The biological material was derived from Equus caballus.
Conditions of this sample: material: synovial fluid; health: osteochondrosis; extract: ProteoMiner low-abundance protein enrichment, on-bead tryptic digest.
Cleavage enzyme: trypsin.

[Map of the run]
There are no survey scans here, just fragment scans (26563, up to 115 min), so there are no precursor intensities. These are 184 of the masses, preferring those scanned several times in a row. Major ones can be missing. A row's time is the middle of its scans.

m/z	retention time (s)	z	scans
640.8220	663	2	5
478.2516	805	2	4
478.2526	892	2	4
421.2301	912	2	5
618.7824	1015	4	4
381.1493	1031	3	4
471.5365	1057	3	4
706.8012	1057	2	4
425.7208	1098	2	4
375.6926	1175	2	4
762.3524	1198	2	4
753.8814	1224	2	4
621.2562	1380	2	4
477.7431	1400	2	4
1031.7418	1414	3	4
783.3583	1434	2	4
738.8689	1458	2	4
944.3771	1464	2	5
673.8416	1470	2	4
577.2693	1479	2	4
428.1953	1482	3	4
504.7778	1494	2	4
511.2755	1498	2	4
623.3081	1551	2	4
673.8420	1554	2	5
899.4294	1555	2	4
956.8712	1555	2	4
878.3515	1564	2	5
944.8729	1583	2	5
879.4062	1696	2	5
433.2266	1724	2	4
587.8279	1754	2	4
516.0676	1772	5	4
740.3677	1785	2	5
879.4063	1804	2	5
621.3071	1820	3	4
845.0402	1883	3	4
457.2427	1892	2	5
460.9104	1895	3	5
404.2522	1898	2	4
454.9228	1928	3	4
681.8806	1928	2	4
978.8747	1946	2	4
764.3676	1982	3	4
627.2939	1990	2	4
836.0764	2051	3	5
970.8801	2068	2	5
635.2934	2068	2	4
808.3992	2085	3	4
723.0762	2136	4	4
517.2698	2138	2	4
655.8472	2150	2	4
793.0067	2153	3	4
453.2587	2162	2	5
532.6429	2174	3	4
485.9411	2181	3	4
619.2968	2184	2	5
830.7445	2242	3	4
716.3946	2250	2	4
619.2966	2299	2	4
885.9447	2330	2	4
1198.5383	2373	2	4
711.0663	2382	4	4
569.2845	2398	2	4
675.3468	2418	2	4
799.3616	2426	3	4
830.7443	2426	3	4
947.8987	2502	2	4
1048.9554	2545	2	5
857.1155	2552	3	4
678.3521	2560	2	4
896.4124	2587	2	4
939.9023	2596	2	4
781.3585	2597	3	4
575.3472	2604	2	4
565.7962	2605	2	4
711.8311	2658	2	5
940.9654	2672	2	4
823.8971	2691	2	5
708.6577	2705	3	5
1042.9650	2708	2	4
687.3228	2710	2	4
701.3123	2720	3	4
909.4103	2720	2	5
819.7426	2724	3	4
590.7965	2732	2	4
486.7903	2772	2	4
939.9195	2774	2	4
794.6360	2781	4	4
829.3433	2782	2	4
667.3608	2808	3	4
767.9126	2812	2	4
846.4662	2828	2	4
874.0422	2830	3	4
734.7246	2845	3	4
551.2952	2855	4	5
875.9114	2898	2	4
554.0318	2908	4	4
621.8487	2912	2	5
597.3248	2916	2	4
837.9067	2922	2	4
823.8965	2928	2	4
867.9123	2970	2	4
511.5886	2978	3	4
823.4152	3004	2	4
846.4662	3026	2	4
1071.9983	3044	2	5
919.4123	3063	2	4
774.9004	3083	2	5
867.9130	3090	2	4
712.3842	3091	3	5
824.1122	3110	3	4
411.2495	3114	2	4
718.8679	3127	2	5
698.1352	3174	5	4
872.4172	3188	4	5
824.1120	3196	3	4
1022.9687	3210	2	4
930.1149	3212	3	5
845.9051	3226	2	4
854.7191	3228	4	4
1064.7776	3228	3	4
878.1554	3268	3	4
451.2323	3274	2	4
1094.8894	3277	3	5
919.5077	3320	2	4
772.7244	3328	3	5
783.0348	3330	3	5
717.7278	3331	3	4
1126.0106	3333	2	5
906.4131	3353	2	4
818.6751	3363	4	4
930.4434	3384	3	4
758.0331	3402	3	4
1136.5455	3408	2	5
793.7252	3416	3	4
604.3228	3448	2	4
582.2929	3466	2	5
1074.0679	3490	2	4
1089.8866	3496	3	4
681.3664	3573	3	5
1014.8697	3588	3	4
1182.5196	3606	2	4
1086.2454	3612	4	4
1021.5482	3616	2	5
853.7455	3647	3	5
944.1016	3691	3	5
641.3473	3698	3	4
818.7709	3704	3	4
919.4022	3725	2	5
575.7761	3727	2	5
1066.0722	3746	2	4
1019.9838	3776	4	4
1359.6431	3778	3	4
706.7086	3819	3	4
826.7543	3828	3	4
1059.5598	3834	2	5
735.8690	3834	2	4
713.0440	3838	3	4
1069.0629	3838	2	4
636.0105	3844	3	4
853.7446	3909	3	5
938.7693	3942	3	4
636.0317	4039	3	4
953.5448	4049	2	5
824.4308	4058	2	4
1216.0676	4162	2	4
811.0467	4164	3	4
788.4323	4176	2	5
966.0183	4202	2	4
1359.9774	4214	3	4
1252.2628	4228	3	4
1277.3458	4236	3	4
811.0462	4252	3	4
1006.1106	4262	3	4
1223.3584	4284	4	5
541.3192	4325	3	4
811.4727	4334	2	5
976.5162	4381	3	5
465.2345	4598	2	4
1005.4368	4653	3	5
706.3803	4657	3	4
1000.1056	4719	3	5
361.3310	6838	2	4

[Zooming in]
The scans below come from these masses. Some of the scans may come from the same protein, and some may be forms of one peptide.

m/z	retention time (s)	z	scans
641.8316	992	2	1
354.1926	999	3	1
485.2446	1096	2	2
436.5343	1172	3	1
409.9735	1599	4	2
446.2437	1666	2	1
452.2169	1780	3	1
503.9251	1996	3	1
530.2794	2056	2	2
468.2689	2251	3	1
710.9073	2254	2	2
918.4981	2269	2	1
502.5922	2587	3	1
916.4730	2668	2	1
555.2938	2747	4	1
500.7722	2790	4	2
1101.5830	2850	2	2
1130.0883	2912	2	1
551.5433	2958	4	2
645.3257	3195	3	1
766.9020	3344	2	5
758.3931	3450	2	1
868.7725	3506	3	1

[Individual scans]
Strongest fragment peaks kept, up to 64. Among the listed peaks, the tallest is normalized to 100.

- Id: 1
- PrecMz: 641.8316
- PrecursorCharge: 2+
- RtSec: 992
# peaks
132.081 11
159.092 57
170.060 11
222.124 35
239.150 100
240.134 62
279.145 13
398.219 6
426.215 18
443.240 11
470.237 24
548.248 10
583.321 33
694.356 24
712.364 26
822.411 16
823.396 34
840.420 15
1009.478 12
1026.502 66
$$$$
Interpretation: QKWQELH[+57.0215]EK
Match confidence: low
Next best: QKWQELHE[+57.0215]K, very low
Positional isomers that this scan does not fully resolve.
Source protein: Apolipoprotein A-I (APOA1, A0A9L0RR06), if the peptide is right
Assigned peaks, assuming the first:
* 159.092 = imm(W)
* 239.150 = b2-H2O
* 240.134 = b2-NH3
* 426.215 = b3-NH3
* 443.240 = b3
* 470.237 = y3
* 583.321 = y4
* 694.356 = y5-H2O
* 712.364 = y5
* 822.411 = y6-H2O
* 823.396 = y6-NH3
* 840.420 = y6
* 1009.478 = y7-NH3
* 1026.502 = y7

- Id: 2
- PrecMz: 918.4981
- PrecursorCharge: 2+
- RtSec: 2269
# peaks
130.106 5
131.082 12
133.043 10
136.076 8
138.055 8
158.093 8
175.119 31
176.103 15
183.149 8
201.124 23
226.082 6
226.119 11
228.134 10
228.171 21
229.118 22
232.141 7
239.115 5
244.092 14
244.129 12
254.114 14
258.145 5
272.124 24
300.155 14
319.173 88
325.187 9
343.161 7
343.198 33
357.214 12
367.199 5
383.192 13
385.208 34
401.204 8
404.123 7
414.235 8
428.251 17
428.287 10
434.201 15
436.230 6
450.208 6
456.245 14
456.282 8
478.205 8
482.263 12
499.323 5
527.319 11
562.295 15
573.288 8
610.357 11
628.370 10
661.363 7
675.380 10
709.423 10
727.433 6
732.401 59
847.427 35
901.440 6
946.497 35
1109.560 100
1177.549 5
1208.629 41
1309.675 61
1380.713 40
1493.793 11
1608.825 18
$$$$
Interpretation: VKDLATVYVDAVKDSGR
Match confidence: high
Source protein: Apolipoprotein A-I (APOA1, A0A9L0RR06)
Assigned peaks:
* 136.076 = imm(Y)
* 158.093 = y1-NH3
* 175.119 = y1
* 201.124 = internal-TV
* 228.171 = b2
* 229.118 = internal-DL
* 232.141 = y2
* 244.129 = internal-KD
* 300.155 = internal-DLA
* 319.173 = y3
* 325.187 = b3-H2O
* 343.198 = b3
* 357.214 = internal-KDL
* 385.208 = internal-VDAV
* 401.204 = internal-DLAT
* 414.235 = internal-DAVK
* 428.251 = internal-KDLA
* 428.287 = a4
* 434.201 = y4
* 456.282 = b4
* 499.323 = a5
* 527.319 = b5
* 562.295 = y5
* 610.357 = b6-H2O
* 628.370 = b6
* 661.363 = y6
* 709.423 = b7-H2O
* 727.433 = b7
* 732.401 = y7
* 847.427 = y8
* 946.497 = y9
* 1109.560 = y10
* 1208.629 = y11
* 1309.675 = y12
* 1380.713 = y13
* 1493.793 = y14
* 1608.825 = y15

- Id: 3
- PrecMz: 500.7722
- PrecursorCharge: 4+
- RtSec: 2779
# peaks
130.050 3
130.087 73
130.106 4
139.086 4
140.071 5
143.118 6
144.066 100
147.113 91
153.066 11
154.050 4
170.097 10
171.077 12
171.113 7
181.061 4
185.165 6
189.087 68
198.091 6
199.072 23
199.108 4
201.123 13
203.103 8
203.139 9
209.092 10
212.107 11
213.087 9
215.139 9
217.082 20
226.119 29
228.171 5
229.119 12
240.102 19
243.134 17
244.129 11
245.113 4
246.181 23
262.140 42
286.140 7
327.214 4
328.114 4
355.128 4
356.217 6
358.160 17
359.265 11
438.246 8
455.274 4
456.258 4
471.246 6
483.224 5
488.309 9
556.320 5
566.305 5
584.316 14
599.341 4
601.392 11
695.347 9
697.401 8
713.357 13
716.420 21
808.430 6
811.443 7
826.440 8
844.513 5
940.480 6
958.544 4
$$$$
Interpretation: DTEGLRQELNKDLELVK
Match confidence: high
Source protein: Apolipoprotein A-I (APOA1, A0A9L0RR06)
Assigned peaks:
* 130.087 = y1-NH3
* 147.113 = y1
* 189.087 = a2
* 199.072 = b2-H2O
* 217.082 = b2
* 228.171 = y2-H2O
* 246.181 = y2
* 327.214 = internal-GLR
* 328.114 = b3-H2O
* 356.217 = internal-LEL
* 358.160 = internal-DLE
* 359.265 = y3
* 455.274 = internal-GLRQ
* 456.258 = internal-EGLR
* 471.246 = internal-DLEL
* 488.309 = y4
* 601.392 = y5
* 716.420 = y6
* 844.513 = y7

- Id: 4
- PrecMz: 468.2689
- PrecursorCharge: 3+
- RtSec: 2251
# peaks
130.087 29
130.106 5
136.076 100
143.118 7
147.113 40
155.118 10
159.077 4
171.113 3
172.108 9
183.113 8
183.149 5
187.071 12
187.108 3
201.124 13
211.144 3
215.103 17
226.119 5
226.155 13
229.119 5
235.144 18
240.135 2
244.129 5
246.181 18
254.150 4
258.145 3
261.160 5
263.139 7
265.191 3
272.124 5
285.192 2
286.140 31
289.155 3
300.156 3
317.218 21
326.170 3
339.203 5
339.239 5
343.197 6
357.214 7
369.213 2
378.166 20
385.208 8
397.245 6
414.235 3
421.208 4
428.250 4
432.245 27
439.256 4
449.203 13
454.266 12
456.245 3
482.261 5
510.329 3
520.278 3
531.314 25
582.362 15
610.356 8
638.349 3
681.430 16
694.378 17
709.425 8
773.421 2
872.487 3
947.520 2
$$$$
Interpretation: VKDLAT[-18.0106]VYVDAVK
Match confidence: fairly high
Source protein: Apolipoprotein A-I (APOA1, A0A9L0RR06)
Assigned peaks:
* 130.087 = y1-NH3
* 136.076 = imm(Y)
* 143.118 = internal-AV-CO
* 147.113 = y1
* 155.118 = internal-T[-18.0106]V-CO
* 159.077 = internal-DA-CO
* 171.113 = internal-AV
* 183.113 = internal-T[-18.0106]V
* 187.071 = internal-DA
* 187.108 = internal-VD-CO
* 201.124 = internal-DL-CO
* 211.144 = b2-NH3
* 215.103 = internal-VD
* 229.119 = internal-DL
* 235.144 = internal-VY-CO
* 244.129 = internal-KD
* 246.181 = y2
* 254.150 = internal-AT[-18.0106]V
* 263.139 = internal-VY
* 286.140 = internal-VDA
* 300.156 = internal-DLA
* 317.218 = y3
* 326.170 = b3-NH3
* 343.197 = b3
* 357.214 = internal-KDL
* 378.166 = internal-YVD
* 385.208 = internal-VDAV
* 414.235 = y4-H2O
* 428.250 = internal-KDLA
* 432.245 = y4
* 439.256 = b4-NH3
* 449.203 = internal-YVDA
* 531.314 = y5
* 582.362 = a6
* 610.356 = b6
* 681.430 = a7
* 694.378 = y6
* 709.425 = b7
* 872.487 = b8
* 947.520 = y9

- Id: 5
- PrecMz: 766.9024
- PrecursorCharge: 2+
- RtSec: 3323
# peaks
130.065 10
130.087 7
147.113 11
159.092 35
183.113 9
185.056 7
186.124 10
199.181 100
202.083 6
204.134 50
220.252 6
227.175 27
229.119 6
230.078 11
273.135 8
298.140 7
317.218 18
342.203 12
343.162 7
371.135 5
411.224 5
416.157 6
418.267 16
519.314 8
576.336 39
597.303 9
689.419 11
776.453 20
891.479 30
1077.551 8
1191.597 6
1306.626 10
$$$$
Interpretation: LLDNWDSLGTTLGK
Match confidence: high
Source protein: Apolipoprotein A-I (APOA1, A0A9L0RR06)
Assigned peaks:
* 130.087 = y1-NH3
* 147.113 = y1
* 159.092 = imm(W)
* 186.124 = y2-H2O
* 199.181 = a2
* 202.083 = internal-DN-CO
* 204.134 = y2
* 227.175 = b2
* 229.119 = internal-LD
* 230.078 = internal-DN
* 317.218 = y3
* 342.203 = b3
* 343.162 = internal-LDN
* 416.157 = internal-DNW
* 418.267 = y4
* 519.314 = y5
* 576.336 = y6
* 689.419 = y7
* 776.453 = y8
* 891.479 = y9
* 1077.551 = y10
* 1191.597 = y11
* 1306.626 = y12

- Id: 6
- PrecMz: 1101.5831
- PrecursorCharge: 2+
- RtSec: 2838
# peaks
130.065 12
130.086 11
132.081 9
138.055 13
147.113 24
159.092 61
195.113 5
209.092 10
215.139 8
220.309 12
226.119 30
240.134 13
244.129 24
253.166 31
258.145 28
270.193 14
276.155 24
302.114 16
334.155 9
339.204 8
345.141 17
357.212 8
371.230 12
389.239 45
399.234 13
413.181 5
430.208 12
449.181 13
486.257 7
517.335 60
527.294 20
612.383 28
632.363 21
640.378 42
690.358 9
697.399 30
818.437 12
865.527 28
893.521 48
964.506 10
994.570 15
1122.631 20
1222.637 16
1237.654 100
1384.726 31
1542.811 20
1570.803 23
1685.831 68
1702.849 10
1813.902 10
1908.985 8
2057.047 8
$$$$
Interpretation: LREQLGPVTQDFWDKLEK
Match confidence: high
Source protein: Apolipoprotein A-I (APOA1, A0A9L0RR06)
Assigned peaks:
* 130.086 = y1-NH3
* 147.113 = y1
* 159.092 = imm(W)
* 244.129 = internal-DK
* 253.166 = b2-NH3
* 258.145 = y2-H2O
* 270.193 = b2
* 276.155 = y2
* 302.114 = internal-WD
* 334.155 = internal-FW
* 345.141 = internal-TQD
* 357.212 = internal-DKL
* 371.230 = y3-H2O
* 389.239 = y3
* 399.234 = b3
* 430.208 = internal-WDK
* 449.181 = internal-DFW
* 486.257 = internal-DKLE
* 517.335 = y4
* 527.294 = b4
* 612.383 = a5
* 632.363 = y5
* 640.378 = b5
* 697.399 = b6
* 818.437 = y6
* 865.527 = a8
* 893.521 = b8
* 994.570 = b9
* 1122.631 = b10
* 1237.654 = b11
* 1384.726 = b12
* 1542.811 = a13
* 1570.803 = b13
* 1685.831 = b14
* 1908.985 = b16-H2O

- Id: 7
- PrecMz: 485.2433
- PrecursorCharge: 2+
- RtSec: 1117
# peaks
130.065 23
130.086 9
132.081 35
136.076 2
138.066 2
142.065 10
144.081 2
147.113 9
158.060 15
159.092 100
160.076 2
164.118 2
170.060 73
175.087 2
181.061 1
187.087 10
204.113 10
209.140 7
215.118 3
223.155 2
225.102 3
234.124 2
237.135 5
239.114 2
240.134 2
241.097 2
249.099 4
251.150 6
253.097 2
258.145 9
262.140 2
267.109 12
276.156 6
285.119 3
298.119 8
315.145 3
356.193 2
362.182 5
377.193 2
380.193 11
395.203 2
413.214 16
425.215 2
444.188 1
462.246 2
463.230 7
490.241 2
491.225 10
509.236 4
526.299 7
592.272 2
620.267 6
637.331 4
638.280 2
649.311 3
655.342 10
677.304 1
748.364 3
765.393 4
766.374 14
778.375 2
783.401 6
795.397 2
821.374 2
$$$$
Interpretation: WQELHEK
Match confidence: high
Source protein: Apolipoprotein A-I (APOA1, A0A9L0RR06)
Assigned peaks:
* 130.086 = y1-NH3
* 147.113 = y1
* 159.092 = imm(W)
* 223.155 = internal-LH-CO
* 239.114 = internal-HE-CO
* 249.099 = internal-HE-H2O
* 251.150 = internal-LH
* 258.145 = y2-H2O
* 267.109 = internal-HE
* 276.156 = y2
* 298.119 = b2-NH3
* 315.145 = b2
* 362.182 = internal-ELH-H2O
* 380.193 = internal-ELH
* 395.203 = y3-H2O
* 413.214 = y3
* 444.188 = b3
* 509.236 = internal-ELHE
* 526.299 = y4
* 637.331 = y5-H2O
* 655.342 = y5
* 677.304 = b5-NH3
* 765.393 = y6-H2O
* 766.374 = y6-NH3
* 783.401 = y6

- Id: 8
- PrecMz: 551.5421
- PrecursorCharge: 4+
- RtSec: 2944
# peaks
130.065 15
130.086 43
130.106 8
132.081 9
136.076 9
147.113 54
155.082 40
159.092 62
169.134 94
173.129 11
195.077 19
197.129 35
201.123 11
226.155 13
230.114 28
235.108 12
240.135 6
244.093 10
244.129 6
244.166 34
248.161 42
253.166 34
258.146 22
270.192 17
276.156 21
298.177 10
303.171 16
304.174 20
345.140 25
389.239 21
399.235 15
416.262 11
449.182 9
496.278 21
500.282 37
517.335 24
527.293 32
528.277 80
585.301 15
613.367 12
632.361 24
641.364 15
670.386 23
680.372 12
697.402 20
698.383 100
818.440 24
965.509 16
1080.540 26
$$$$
Relative to scan 6, the neutral mass is about 0.99 Da heavier. Recurring here: scan 6's b2, b3, y1, y2, y3, y4, y5 and y6. Moved by the same mass: scan 6's b4 to 528.277, b5 to 641.364, b6 to 698.383.
Interpretation: LREQ[+0.9840]LGPVTQDFWDKLEK
Match confidence: fairly high
Source protein: Apolipoprotein A-I (APOA1, A0A9L0RR06)
Assigned peaks:
* 130.086 = y1-NH3
* 147.113 = y1
* 155.082 = internal-GP
* 159.092 = imm(W)
* 169.134 = internal-PV-CO
* 173.129 = internal-VT-CO
* 197.129 = internal-PV
* 201.123 = internal-VT
* 230.114 = internal-TQ
* 244.093 = internal-QD
* 244.129 = internal-DK
* 253.166 = b2-NH3
* 258.146 = y2-H2O
* 270.192 = b2
* 276.156 = y2
* 298.177 = internal-PVT
* 345.140 = internal-TQD
* 389.239 = y3
* 399.235 = b3
* 449.182 = internal-DFW
* 500.282 = a4
* 517.335 = y4
* 528.277 = b4
* 613.367 = a5
* 632.361 = y5
* 641.364 = b5
* 670.386 = a6
* 680.372 = b6-H2O
* 698.383 = b6
* 818.440 = y6
* 965.509 = y7
* 1080.540 = y8

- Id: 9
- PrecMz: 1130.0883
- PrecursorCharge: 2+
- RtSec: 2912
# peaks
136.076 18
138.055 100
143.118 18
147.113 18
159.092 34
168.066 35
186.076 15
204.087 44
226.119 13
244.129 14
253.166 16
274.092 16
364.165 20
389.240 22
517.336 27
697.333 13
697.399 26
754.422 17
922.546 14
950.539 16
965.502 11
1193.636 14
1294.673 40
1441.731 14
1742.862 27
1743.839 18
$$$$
Interpretation: [+57.0215]-LREQLGPVTQDFWDKLEK
Match confidence: very low
Next best: LRE[+57.0215]QLGPVTQDFWDKLEK, very low
Positional isomers that this scan does not fully resolve.
Source protein: Apolipoprotein A-I (APOA1, A0A9L0RR06), if the peptide is right
Assigned peaks, assuming the first:
* 143.118 = a1
* 147.113 = y1
* 159.092 = imm(W)
* 244.129 = internal-DK
* 389.240 = y3
* 517.336 = y4
* 697.399 = b5
* 754.422 = b6
* 922.546 = a8
* 950.539 = b8
* 965.502 = y7
* 1294.673 = b11
* 1441.731 = b12
* 1742.862 = b14

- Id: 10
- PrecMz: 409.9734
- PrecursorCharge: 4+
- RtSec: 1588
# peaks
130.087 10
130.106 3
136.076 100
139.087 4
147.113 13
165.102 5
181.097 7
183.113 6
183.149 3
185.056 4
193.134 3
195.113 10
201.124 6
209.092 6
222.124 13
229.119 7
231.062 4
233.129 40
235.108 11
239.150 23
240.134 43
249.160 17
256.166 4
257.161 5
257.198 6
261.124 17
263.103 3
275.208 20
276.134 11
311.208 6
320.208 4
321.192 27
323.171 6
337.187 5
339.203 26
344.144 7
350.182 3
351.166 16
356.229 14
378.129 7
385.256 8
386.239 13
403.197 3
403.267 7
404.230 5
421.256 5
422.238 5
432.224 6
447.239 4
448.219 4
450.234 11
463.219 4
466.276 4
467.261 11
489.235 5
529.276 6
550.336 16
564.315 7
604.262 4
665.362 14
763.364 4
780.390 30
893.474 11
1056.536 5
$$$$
Interpretation: QKVQPYLDDFQKK
Match confidence: high
Source protein: Apolipoprotein A-I (APOA1, A0A9L0RR06)
Assigned peaks:
* 130.087 = y1-NH3
* 136.076 = imm(Y)
* 147.113 = y1
* 201.124 = internal-LD-CO
* 229.119 = internal-LD
* 231.062 = internal-DD
* 233.129 = internal-PY-CO
* 235.108 = internal-DF-CO
* 239.150 = b2-H2O
* 240.134 = b2-NH3
* 257.161 = b2
* 257.198 = y2-H2O
* 261.124 = internal-PY
* 263.103 = internal-DF
* 275.208 = y2
* 276.134 = internal-FQ
* 339.203 = b3-NH3
* 344.144 = internal-LDD
* 356.229 = b3
* 378.129 = internal-DDF
* 385.256 = y3-H2O
* 386.239 = y3-NH3
* 403.267 = y3
* 404.230 = internal-FQK
* 447.239 = y7 2+
* 466.276 = b4-H2O
* 467.261 = b4-NH3
* 489.235 = internal-PYLD
* 550.336 = y4
* 564.315 = b5-NH3
* 604.262 = internal-PYLDD
* 665.362 = y5
* 763.364 = y6-NH3
* 780.390 = y6
* 893.474 = y7
* 1056.536 = y8

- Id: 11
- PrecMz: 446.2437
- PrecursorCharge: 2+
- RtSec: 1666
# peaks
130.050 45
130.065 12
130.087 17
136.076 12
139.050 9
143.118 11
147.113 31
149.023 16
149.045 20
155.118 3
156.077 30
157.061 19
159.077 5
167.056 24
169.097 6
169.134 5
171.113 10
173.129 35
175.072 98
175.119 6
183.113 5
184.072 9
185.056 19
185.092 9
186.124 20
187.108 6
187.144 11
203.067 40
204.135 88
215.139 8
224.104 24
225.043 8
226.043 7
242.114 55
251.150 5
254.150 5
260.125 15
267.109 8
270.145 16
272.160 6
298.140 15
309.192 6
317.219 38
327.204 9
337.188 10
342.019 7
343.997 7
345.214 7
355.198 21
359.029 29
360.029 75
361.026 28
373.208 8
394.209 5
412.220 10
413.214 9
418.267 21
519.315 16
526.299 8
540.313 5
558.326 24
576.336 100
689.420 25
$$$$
Compared with scan 5, this peptide measures about 641.32 Da lighter. The peaks in common include that scan's y1, y2, y3, y4, y5, y6 and y7.
Interpretation: DSLGTTLGK
Match confidence: high
Source protein: Apolipoprotein A-I (APOA1, A0A9L0RR06)
Assigned peaks:
* 130.087 = y1-NH3
* 143.118 = internal-LG-CO
* 147.113 = y1
* 159.077 = internal-GT
* 171.113 = internal-LG
* 175.072 = a2
* 185.056 = b2-H2O
* 186.124 = y2-H2O
* 187.108 = y2-NH3
* 187.144 = internal-TL-CO
* 203.067 = b2
* 204.135 = y2
* 215.139 = internal-TL
* 242.114 = internal-GTT-H2O
* 254.150 = internal-LGT-H2O
* 260.125 = internal-GTT
* 272.160 = internal-LGT
* 298.140 = b3-H2O
* 317.219 = y3
* 345.214 = y7 2+
* 373.208 = internal-LGTT
* 418.267 = y4
* 519.315 = y5
* 558.326 = y6-H2O
* 576.336 = y6
* 689.420 = y7

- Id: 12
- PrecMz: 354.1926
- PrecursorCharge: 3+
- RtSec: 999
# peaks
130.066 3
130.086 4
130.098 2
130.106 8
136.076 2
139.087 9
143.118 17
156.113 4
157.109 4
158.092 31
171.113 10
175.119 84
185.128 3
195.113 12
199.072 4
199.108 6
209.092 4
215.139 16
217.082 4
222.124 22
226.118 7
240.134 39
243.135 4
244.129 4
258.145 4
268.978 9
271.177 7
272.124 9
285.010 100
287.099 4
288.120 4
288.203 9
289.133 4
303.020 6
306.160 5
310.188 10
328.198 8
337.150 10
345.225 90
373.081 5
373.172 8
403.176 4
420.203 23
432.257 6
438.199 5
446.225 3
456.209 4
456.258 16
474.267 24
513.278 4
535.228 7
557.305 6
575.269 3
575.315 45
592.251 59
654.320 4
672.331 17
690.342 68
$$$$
Interpretation: LEKDTEGLR
Match confidence: high
Source protein: Apolipoprotein A-I (APOA1, A0A9L0RR06)
Assigned peaks:
* 143.118 = internal-GL-CO
* 157.109 = y1-H2O
* 158.092 = y1-NH3
* 171.113 = internal-GL
* 175.119 = y1
* 199.072 = internal-DT-H2O
* 215.139 = a2
* 217.082 = internal-DT
* 240.134 = internal-EK-H2O
* 243.135 = b2
* 244.129 = internal-KD
* 258.145 = internal-EK
* 271.177 = y2-NH3
* 288.120 = internal-TEG
* 288.203 = y2
* 328.198 = y3-NH3
* 345.225 = y3
* 373.172 = internal-EKD
* 456.258 = y4-H2O
* 474.267 = y4
* 557.305 = y5-H2O
* 575.315 = y5
* 672.331 = y6-H2O
* 690.342 = y6

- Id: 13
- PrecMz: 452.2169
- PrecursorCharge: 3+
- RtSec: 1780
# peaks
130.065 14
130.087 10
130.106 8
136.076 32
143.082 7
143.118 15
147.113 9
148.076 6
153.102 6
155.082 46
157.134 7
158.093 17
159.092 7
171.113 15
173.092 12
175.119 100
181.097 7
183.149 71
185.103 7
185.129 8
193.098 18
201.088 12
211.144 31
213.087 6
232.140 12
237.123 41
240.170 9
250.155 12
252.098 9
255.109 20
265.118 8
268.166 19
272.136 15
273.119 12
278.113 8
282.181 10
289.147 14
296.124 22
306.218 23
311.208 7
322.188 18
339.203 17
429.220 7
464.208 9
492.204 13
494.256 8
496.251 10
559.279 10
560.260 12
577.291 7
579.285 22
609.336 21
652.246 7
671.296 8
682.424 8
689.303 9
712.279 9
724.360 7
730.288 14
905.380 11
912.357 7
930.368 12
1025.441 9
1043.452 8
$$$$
Interpretation: LTPLAEEMRDR with an aluminium ion in place of three protons (+23.958 Da) (unlocalised)
Match confidence: fairly high
Source protein: Apolipoprotein A-I (APOA1, A0A9L0RR06)
Assigned peaks:
* 158.093 = y1-NH3
* 175.119 = y1
* 272.136 = y2-H2O
* 273.119 = y2-NH3
* 282.181 = internal-PLA
* 289.147 = y4 2+
* 429.220 = y3-NH3
* 559.279 = y4-H2O
* 560.260 = y4-NH3
* 577.291 = y4
* 712.279 = y5-H2O
* 730.288 = y5
* 912.357 = y7-H2O
* 930.368 = y7
* 1025.441 = y8-H2O
* 1043.452 = y8

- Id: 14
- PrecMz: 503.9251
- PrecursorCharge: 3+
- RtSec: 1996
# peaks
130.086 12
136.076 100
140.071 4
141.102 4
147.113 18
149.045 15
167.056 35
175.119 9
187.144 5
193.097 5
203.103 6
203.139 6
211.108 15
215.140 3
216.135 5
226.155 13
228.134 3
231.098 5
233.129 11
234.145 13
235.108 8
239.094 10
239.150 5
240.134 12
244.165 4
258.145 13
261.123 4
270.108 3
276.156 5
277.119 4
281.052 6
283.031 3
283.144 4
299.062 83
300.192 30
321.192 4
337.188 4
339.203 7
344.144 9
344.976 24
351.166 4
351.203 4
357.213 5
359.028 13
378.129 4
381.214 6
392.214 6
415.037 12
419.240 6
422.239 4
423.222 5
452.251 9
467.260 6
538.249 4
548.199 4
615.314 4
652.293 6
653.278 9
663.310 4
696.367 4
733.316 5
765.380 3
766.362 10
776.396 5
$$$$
Relative to scan 10, this peptide measures about 127.11 Da lighter. Recurring here: scan 10's y1. Moved by the same mass: scan 10's y3 to 276.156 (y2 here), y4 to 423.222 (y3 here), y5 to 538.249 (y4 here), y6 to 653.278 (y5 here), y7 to 766.362 (y6 here).
Interpretation: QKVQPYLDDFQ[+0.9840]K
Match confidence: fairly high
Source protein: Apolipoprotein A-I (APOA1, A0A9L0RR06)
Assigned peaks:
* 130.086 = y1-NH3
* 136.076 = imm(Y)
* 147.113 = y1
* 239.150 = b2-H2O
* 240.134 = b2-NH3
* 258.145 = y2-H2O
* 276.156 = y2
* 339.203 = b3-NH3
* 344.144 = internal-LDD
* 378.129 = internal-DDF
* 423.222 = y3
* 467.260 = b4-NH3
* 538.249 = y4
* 653.278 = y5
* 766.362 = y6

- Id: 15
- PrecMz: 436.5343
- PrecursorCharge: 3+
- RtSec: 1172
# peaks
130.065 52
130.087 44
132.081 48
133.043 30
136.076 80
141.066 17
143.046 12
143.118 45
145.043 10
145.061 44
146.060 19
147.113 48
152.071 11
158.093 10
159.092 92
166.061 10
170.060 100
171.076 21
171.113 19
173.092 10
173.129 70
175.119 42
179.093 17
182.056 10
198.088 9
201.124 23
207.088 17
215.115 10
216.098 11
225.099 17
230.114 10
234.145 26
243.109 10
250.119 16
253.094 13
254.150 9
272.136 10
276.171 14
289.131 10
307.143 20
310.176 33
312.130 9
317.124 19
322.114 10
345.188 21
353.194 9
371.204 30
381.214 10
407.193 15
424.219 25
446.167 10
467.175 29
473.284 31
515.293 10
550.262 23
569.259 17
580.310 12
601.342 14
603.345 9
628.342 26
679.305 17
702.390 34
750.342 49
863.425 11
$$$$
Interpretation: unidentified

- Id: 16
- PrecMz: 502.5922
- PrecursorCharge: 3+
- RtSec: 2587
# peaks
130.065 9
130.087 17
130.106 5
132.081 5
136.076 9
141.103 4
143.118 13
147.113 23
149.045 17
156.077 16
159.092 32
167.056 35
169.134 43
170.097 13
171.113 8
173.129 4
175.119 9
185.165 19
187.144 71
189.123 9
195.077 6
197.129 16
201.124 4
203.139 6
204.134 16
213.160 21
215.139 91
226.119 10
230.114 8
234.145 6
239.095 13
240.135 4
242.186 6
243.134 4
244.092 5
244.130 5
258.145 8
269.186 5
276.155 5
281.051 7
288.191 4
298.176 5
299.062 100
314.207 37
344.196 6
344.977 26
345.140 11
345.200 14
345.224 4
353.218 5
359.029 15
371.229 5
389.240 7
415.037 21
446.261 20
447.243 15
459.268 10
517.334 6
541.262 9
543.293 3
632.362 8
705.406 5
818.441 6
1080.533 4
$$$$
Against scan 6, the neutral mass is about 696.40 Da lighter. Recurring here: scan 6's y1, y2, y3, y4, y5 and y6. Shifted by that mass: scan 6's b8 to 197.129 (b2 here), b9 to 298.176 (b3 here), b11 to 541.262 (b5 here).
Interpretation: PVTQDFWDKLEK
Match confidence: high
Source protein: Apolipoprotein A-I (APOA1, A0A9L0RR06)
Assigned peaks:
* 130.087 = y1-NH3
* 147.113 = y1
* 159.092 = imm(W)
* 169.134 = a2
* 197.129 = b2
* 258.145 = y2-H2O
* 276.155 = y2
* 298.176 = b3
* 345.140 = internal-TQD
* 371.229 = y3-H2O
* 389.240 = y3
* 517.334 = y4
* 541.262 = b5
* 543.293 = internal-WDKL
* 632.362 = y5
* 818.441 = y6
* 1080.533 = y8

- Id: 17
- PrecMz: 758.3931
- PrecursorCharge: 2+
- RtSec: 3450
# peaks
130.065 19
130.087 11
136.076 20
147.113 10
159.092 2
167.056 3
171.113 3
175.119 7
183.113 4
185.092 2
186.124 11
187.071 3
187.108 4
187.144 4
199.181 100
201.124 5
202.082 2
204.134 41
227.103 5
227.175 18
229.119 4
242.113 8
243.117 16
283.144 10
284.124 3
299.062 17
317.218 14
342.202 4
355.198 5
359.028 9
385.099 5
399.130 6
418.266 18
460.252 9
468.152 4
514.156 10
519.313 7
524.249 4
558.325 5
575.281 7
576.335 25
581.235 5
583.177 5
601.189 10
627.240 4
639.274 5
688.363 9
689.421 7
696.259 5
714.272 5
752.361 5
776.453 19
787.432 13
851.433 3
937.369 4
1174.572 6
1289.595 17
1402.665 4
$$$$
Interpretation: LLDN[-17.0265]WDSLGTTLGK
Match confidence: low
Source protein: Apolipoprotein A-I (APOA1, A0A9L0RR06), if the peptide is right
Assigned peaks:
* 130.087 = y1-NH3
* 147.113 = y1
* 159.092 = imm(W)
* 171.113 = internal-LG
* 183.113 = internal-SL-H2O
* 186.124 = y2-H2O
* 187.108 = y2-NH3
* 199.181 = a2
* 201.124 = internal-SL
* 204.134 = y2
* 227.175 = b2
* 229.119 = internal-LD
* 317.218 = y3
* 342.202 = b3
* 399.130 = internal-DN[-17.0265]W
* 418.266 = y4
* 514.156 = internal-DN[-17.0265]WD
* 519.313 = y5
* 558.325 = y6-H2O
* 576.335 = y6
* 689.421 = y7
* 776.453 = y8
* 1174.572 = y11
* 1289.595 = y12

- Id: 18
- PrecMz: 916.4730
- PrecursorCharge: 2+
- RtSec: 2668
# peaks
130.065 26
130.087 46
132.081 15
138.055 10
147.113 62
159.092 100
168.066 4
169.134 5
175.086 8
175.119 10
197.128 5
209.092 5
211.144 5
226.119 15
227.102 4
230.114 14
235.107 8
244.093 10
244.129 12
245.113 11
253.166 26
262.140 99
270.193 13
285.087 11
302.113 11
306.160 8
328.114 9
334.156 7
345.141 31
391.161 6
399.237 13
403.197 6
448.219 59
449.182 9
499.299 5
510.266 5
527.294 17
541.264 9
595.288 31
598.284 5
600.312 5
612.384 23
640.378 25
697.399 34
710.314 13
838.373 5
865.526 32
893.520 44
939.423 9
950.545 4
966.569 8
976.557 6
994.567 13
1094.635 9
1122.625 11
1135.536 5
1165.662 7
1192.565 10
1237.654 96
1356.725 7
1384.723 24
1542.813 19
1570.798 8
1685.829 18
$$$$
Relative to scan 6, the neutral mass is about 370.22 Da lighter. Recurring here: scan 6's b8, b9, b10, b11, b12, b13, b14 and y1. Shifted by that mass: scan 6's y5 to 262.140 (y2 here), y6 to 448.219 (y3 here).
Interpretation: LREQLGPVTQDFWDK
Match confidence: high
Source protein: Apolipoprotein A-I (APOA1, A0A9L0RR06)
Assigned peaks:
* 130.087 = y1-NH3
* 147.113 = y1
* 159.092 = imm(W)
* 169.134 = internal-PV-CO
* 197.128 = internal-PV
* 230.114 = internal-TQ
* 244.093 = internal-QD
* 244.129 = y2-H2O
* 245.113 = y2-NH3
* 253.166 = b2-NH3
* 262.140 = y2
* 270.193 = b2
* 302.113 = internal-WD
* 306.160 = internal-FW-CO
* 334.156 = internal-FW
* 345.141 = internal-TQD
* 391.161 = internal-QDF
* 399.237 = b3
* 448.219 = y3
* 449.182 = internal-DFW
* 499.299 = a4
* 510.266 = b4-NH3
* 527.294 = b4
* 541.264 = internal-PVTQD
* 595.288 = y4
* 612.384 = a5
* 640.378 = b5
* 697.399 = b6
* 710.314 = y5
* 838.373 = y6
* 865.526 = a8
* 893.520 = b8
* 939.423 = y7
* 966.569 = a9
* 976.557 = b9-H2O
* 994.567 = b9
* 1094.635 = a10
* 1122.625 = b10
* 1135.536 = y9
* 1192.565 = y10
* 1237.654 = b11
* 1356.725 = a12
* 1384.723 = b12
* 1542.813 = a13
* 1570.798 = b13
* 1685.829 = b14

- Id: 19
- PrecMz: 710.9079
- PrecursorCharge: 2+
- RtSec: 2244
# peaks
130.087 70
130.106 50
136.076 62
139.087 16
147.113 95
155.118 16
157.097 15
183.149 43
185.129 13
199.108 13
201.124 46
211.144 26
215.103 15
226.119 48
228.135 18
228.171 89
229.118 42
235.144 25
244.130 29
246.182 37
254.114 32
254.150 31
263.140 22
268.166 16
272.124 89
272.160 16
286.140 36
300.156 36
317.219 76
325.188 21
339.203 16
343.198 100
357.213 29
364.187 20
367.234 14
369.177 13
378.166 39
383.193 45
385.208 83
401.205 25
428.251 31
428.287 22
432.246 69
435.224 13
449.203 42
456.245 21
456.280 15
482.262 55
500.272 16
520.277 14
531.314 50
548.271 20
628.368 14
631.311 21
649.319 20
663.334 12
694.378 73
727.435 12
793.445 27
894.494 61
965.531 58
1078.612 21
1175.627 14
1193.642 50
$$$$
Against scan 4, this peptide measures about 18.02 Da heavier. The peaks in common include that scan's b3, y1, y2, y3, y4, y5 and y6. Moved by the same mass: scan 4's b6 to 628.368, b7 to 727.435, y9 to 965.531.
Interpretation: VKDLATVYVDAVK
Match confidence: high
Source protein: Apolipoprotein A-I (APOA1, A0A9L0RR06)
Assigned peaks:
* 130.087 = y1-NH3
* 136.076 = imm(Y)
* 147.113 = y1
* 185.129 = internal-LA
* 201.124 = internal-TV
* 211.144 = b2-NH3
* 215.103 = internal-VD
* 228.171 = b2
* 229.118 = internal-DL
* 235.144 = internal-VY-CO
* 244.130 = internal-KD
* 246.182 = y2
* 254.150 = internal-ATV-H2O
* 263.140 = internal-VY
* 272.160 = internal-ATV
* 286.140 = internal-VDA
* 300.156 = internal-DLA
* 317.219 = y3
* 325.188 = b3-H2O
* 343.198 = b3
* 357.213 = internal-KDL
* 364.187 = internal-TVY
* 378.166 = internal-YVD
* 385.208 = internal-VDAV
* 401.205 = internal-DLAT
* 428.251 = internal-KDLA
* 428.287 = a4
* 432.246 = y4
* 435.224 = internal-ATVY
* 449.203 = internal-YVDA
* 456.280 = b4
* 531.314 = y5
* 628.368 = b6
* 694.378 = y6
* 727.435 = b7
* 793.445 = y7
* 894.494 = y8
* 965.531 = y9
* 1078.612 = y10
* 1175.627 = b11
* 1193.642 = y11

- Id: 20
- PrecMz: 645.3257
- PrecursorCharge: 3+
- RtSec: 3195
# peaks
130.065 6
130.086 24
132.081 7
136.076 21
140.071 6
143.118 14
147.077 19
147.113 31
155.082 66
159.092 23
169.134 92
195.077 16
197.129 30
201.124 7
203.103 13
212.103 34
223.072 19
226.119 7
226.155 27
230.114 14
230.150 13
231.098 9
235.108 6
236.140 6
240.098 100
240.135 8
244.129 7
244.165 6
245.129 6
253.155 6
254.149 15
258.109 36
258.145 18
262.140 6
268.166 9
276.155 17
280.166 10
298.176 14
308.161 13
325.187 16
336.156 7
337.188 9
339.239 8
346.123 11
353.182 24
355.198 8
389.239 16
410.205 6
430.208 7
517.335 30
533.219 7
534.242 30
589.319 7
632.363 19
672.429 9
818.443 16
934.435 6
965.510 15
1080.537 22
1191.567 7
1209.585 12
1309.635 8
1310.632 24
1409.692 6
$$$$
Compared with scan 8, this peptide measures about 269.18 Da lighter. Shared peaks include scan 8's y1, y2, y3, y4, y5, y6, y7 and y8.
Interpretation: EQLGPVTQ[+0.9840]DFWDKLEK
Match confidence: fairly high
Source protein: Apolipoprotein A-I (APOA1, A0A9L0RR06)
Assigned peaks:
* 130.086 = y1-NH3
* 147.113 = y1
* 155.082 = internal-GP
* 159.092 = imm(W)
* 169.134 = internal-PV-CO
* 197.129 = internal-PV
* 201.124 = internal-VT
* 203.103 = internal-TQ[+0.9840]-CO
* 230.114 = a2
* 231.098 = internal-TQ[+0.9840]
* 240.098 = b2-H2O
* 244.129 = internal-DK
* 254.149 = internal-GPV
* 258.109 = b2
* 258.145 = y2-H2O
* 268.166 = internal-LGP
* 276.155 = y2
* 280.166 = internal-PVT-H2O
* 298.176 = internal-PVT
* 346.123 = internal-TQ[+0.9840]D
* 353.182 = b3-H2O
* 355.198 = internal-GPVT
* 389.239 = y3
* 410.205 = b4-H2O
* 430.208 = internal-WDK
* 517.335 = y4
* 632.363 = y5
* 818.443 = y6
* 965.510 = y7
* 1080.537 = y8
* 1191.567 = y9-H2O
* 1209.585 = y9
* 1310.632 = y10
* 1409.692 = y11

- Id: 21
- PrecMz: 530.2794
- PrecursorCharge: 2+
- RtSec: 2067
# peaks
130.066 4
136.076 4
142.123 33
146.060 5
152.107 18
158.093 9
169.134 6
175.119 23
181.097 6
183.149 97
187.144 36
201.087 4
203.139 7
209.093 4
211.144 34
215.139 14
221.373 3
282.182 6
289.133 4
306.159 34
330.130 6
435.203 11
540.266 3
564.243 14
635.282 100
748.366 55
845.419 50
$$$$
Compared with scan 13, this peptide measures about 295.08 Da lighter. The peaks in common include scan 13's y1. Shifted by that mass: scan 13's y5 to 435.203 (y3 here), y7 to 635.282 (y5 here), y8 to 748.366 (y6 here).
Interpretation: LTPLAEEMR
Match confidence: high
Source protein: Apolipoprotein A-I (APOA1, A0A9L0RR06)
Assigned peaks:
* 158.093 = y1-NH3
* 175.119 = y1
* 183.149 = internal-PL-CO
* 187.144 = a2
* 201.087 = internal-AE
* 211.144 = internal-PL
* 215.139 = b2
* 282.182 = internal-PLA
* 289.133 = y2-NH3
* 306.159 = y2
* 330.130 = internal-AEE
* 435.203 = y3
* 540.266 = internal-PLAEE
* 564.243 = y4
* 635.282 = y5
* 748.366 = y6
* 845.419 = y7

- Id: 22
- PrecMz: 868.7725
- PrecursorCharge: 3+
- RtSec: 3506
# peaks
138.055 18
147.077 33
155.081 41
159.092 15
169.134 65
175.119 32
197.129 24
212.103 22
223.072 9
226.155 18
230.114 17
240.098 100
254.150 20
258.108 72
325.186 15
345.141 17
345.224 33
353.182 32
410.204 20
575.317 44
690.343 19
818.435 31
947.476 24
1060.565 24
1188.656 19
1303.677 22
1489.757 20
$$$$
Compared with scan 12, the neutral mass is about 1543.74 Da heavier. The peaks in common include scan 12's y1, y3, y5 and y6.
Interpretation: EQLGPVTQDFWDKLEKDTEGLR
Match confidence: high
Source protein: Apolipoprotein A-I (APOA1, A0A9L0RR06)
Assigned peaks:
* 155.081 = internal-GP
* 159.092 = imm(W)
* 169.134 = internal-PV-CO
* 175.119 = y1
* 197.129 = internal-PV
* 230.114 = a2
* 240.098 = b2-H2O
* 254.150 = internal-GPV
* 258.108 = b2
* 345.141 = internal-TQD
* 345.224 = y3
* 353.182 = b3-H2O
* 410.204 = b4-H2O
* 575.317 = y5
* 690.343 = y6
* 818.435 = y7
* 947.476 = y8
* 1060.565 = y9
* 1188.656 = y10
* 1303.677 = y11
* 1489.757 = y12

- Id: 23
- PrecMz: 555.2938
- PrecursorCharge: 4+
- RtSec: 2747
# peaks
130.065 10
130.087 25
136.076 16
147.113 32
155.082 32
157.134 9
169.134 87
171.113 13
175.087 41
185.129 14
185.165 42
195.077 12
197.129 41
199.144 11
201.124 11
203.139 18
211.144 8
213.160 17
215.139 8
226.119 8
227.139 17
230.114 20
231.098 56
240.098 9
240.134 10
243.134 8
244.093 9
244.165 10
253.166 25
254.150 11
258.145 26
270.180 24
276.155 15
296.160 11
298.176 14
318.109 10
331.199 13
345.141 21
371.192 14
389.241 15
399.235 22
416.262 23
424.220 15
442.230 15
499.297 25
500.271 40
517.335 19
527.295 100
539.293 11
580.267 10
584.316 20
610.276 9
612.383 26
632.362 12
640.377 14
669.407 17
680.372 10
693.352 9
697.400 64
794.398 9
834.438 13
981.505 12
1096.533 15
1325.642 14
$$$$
Against scan 6, this peptide measures about 15.99 Da heavier. Shared peaks include that scan's b4, b5, b6, y1, y2, y3, y4 and y5. Shifted by that mass: scan 6's y6 to 834.438.
Interpretation: LREQLGPVTQDFW[+15.9949]DKLEK
Match confidence: fairly high
Source protein: Apolipoprotein A-I (APOA1, A0A9L0RR06)
Assigned peaks:
* 130.087 = y1-NH3
* 147.113 = y1
* 253.166 = b2-NH3
* 254.150 = internal-GPV
* 258.145 = y2-H2O
* 276.155 = y2
* 298.176 = internal-PVT
* 345.141 = internal-TQD
* 371.192 = internal-EQL
* 389.241 = y3
* 399.235 = b3
* 499.297 = a4
* 517.335 = y4
* 527.295 = b4
* 612.383 = a5
* 632.362 = y5
* 640.377 = b5
* 669.407 = a6
* 680.372 = b6-NH3
* 697.400 = b6
* 834.438 = y6
* 981.505 = y7
* 1096.533 = y8
* 1325.642 = y10

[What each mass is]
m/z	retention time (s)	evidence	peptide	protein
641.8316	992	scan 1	QKWQELH[+57.0215]EK (uncertain)	APOA1, if the peptide is right
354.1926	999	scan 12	LEKDTEGLR	APOA1
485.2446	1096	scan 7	WQELHEK	APOA1
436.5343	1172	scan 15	unlabelled	-
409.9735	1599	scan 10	QKVQPYLDDFQKK	APOA1
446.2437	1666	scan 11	DSLGTTLGK	APOA1
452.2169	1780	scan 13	LTPLAEEMRDR with an aluminium ion in place of three protons (+23.958 Da); the site is not settled	APOA1
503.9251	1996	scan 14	QKVQPYLDDFQ[+0.9840]K	APOA1
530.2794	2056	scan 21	LTPLAEEMR	APOA1
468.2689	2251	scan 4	VKDLAT[-18.0106]VYVDAVK	APOA1
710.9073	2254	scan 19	VKDLATVYVDAVK	APOA1
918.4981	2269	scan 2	VKDLATVYVDAVKDSGR	APOA1
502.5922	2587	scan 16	PVTQDFWDKLEK	APOA1
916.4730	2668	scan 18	LREQLGPVTQDFWDK	APOA1
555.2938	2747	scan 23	LREQLGPVTQDFW[+15.9949]DKLEK	APOA1
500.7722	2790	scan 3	DTEGLRQELNKDLELVK	APOA1
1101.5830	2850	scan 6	LREQLGPVTQDFWDKLEK	APOA1
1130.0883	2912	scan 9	[+57.0215]-LREQLGPVTQDFWDKLEK (only a guess)	APOA1, if the peptide is right
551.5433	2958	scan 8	LREQ[+0.9840]LGPVTQDFWDKLEK	APOA1
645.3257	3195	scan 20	EQLGPVTQ[+0.9840]DFWDKLEK	APOA1
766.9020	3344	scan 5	LLDNWDSLGTTLGK	APOA1
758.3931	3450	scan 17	LLDN[-17.0265]WDSLGTTLGK (only a guess)	APOA1, if the peptide is right
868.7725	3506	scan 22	EQLGPVTQDFWDKLEKDTEGLR	APOA1

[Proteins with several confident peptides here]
- Scans 2, 3, 4, 5, 6, 7, 8, 10, 11, 12, 13, 14, 16, 18, 19, 20, 21, 22 and 23: 16 peptides of Apolipoprotein A-I (APOA1, A0A9L0RR06). These scans cover residues 34-50, 69-130 and 142-159 of its 251 residues. Scans 1, 9 and 17 may belong here too.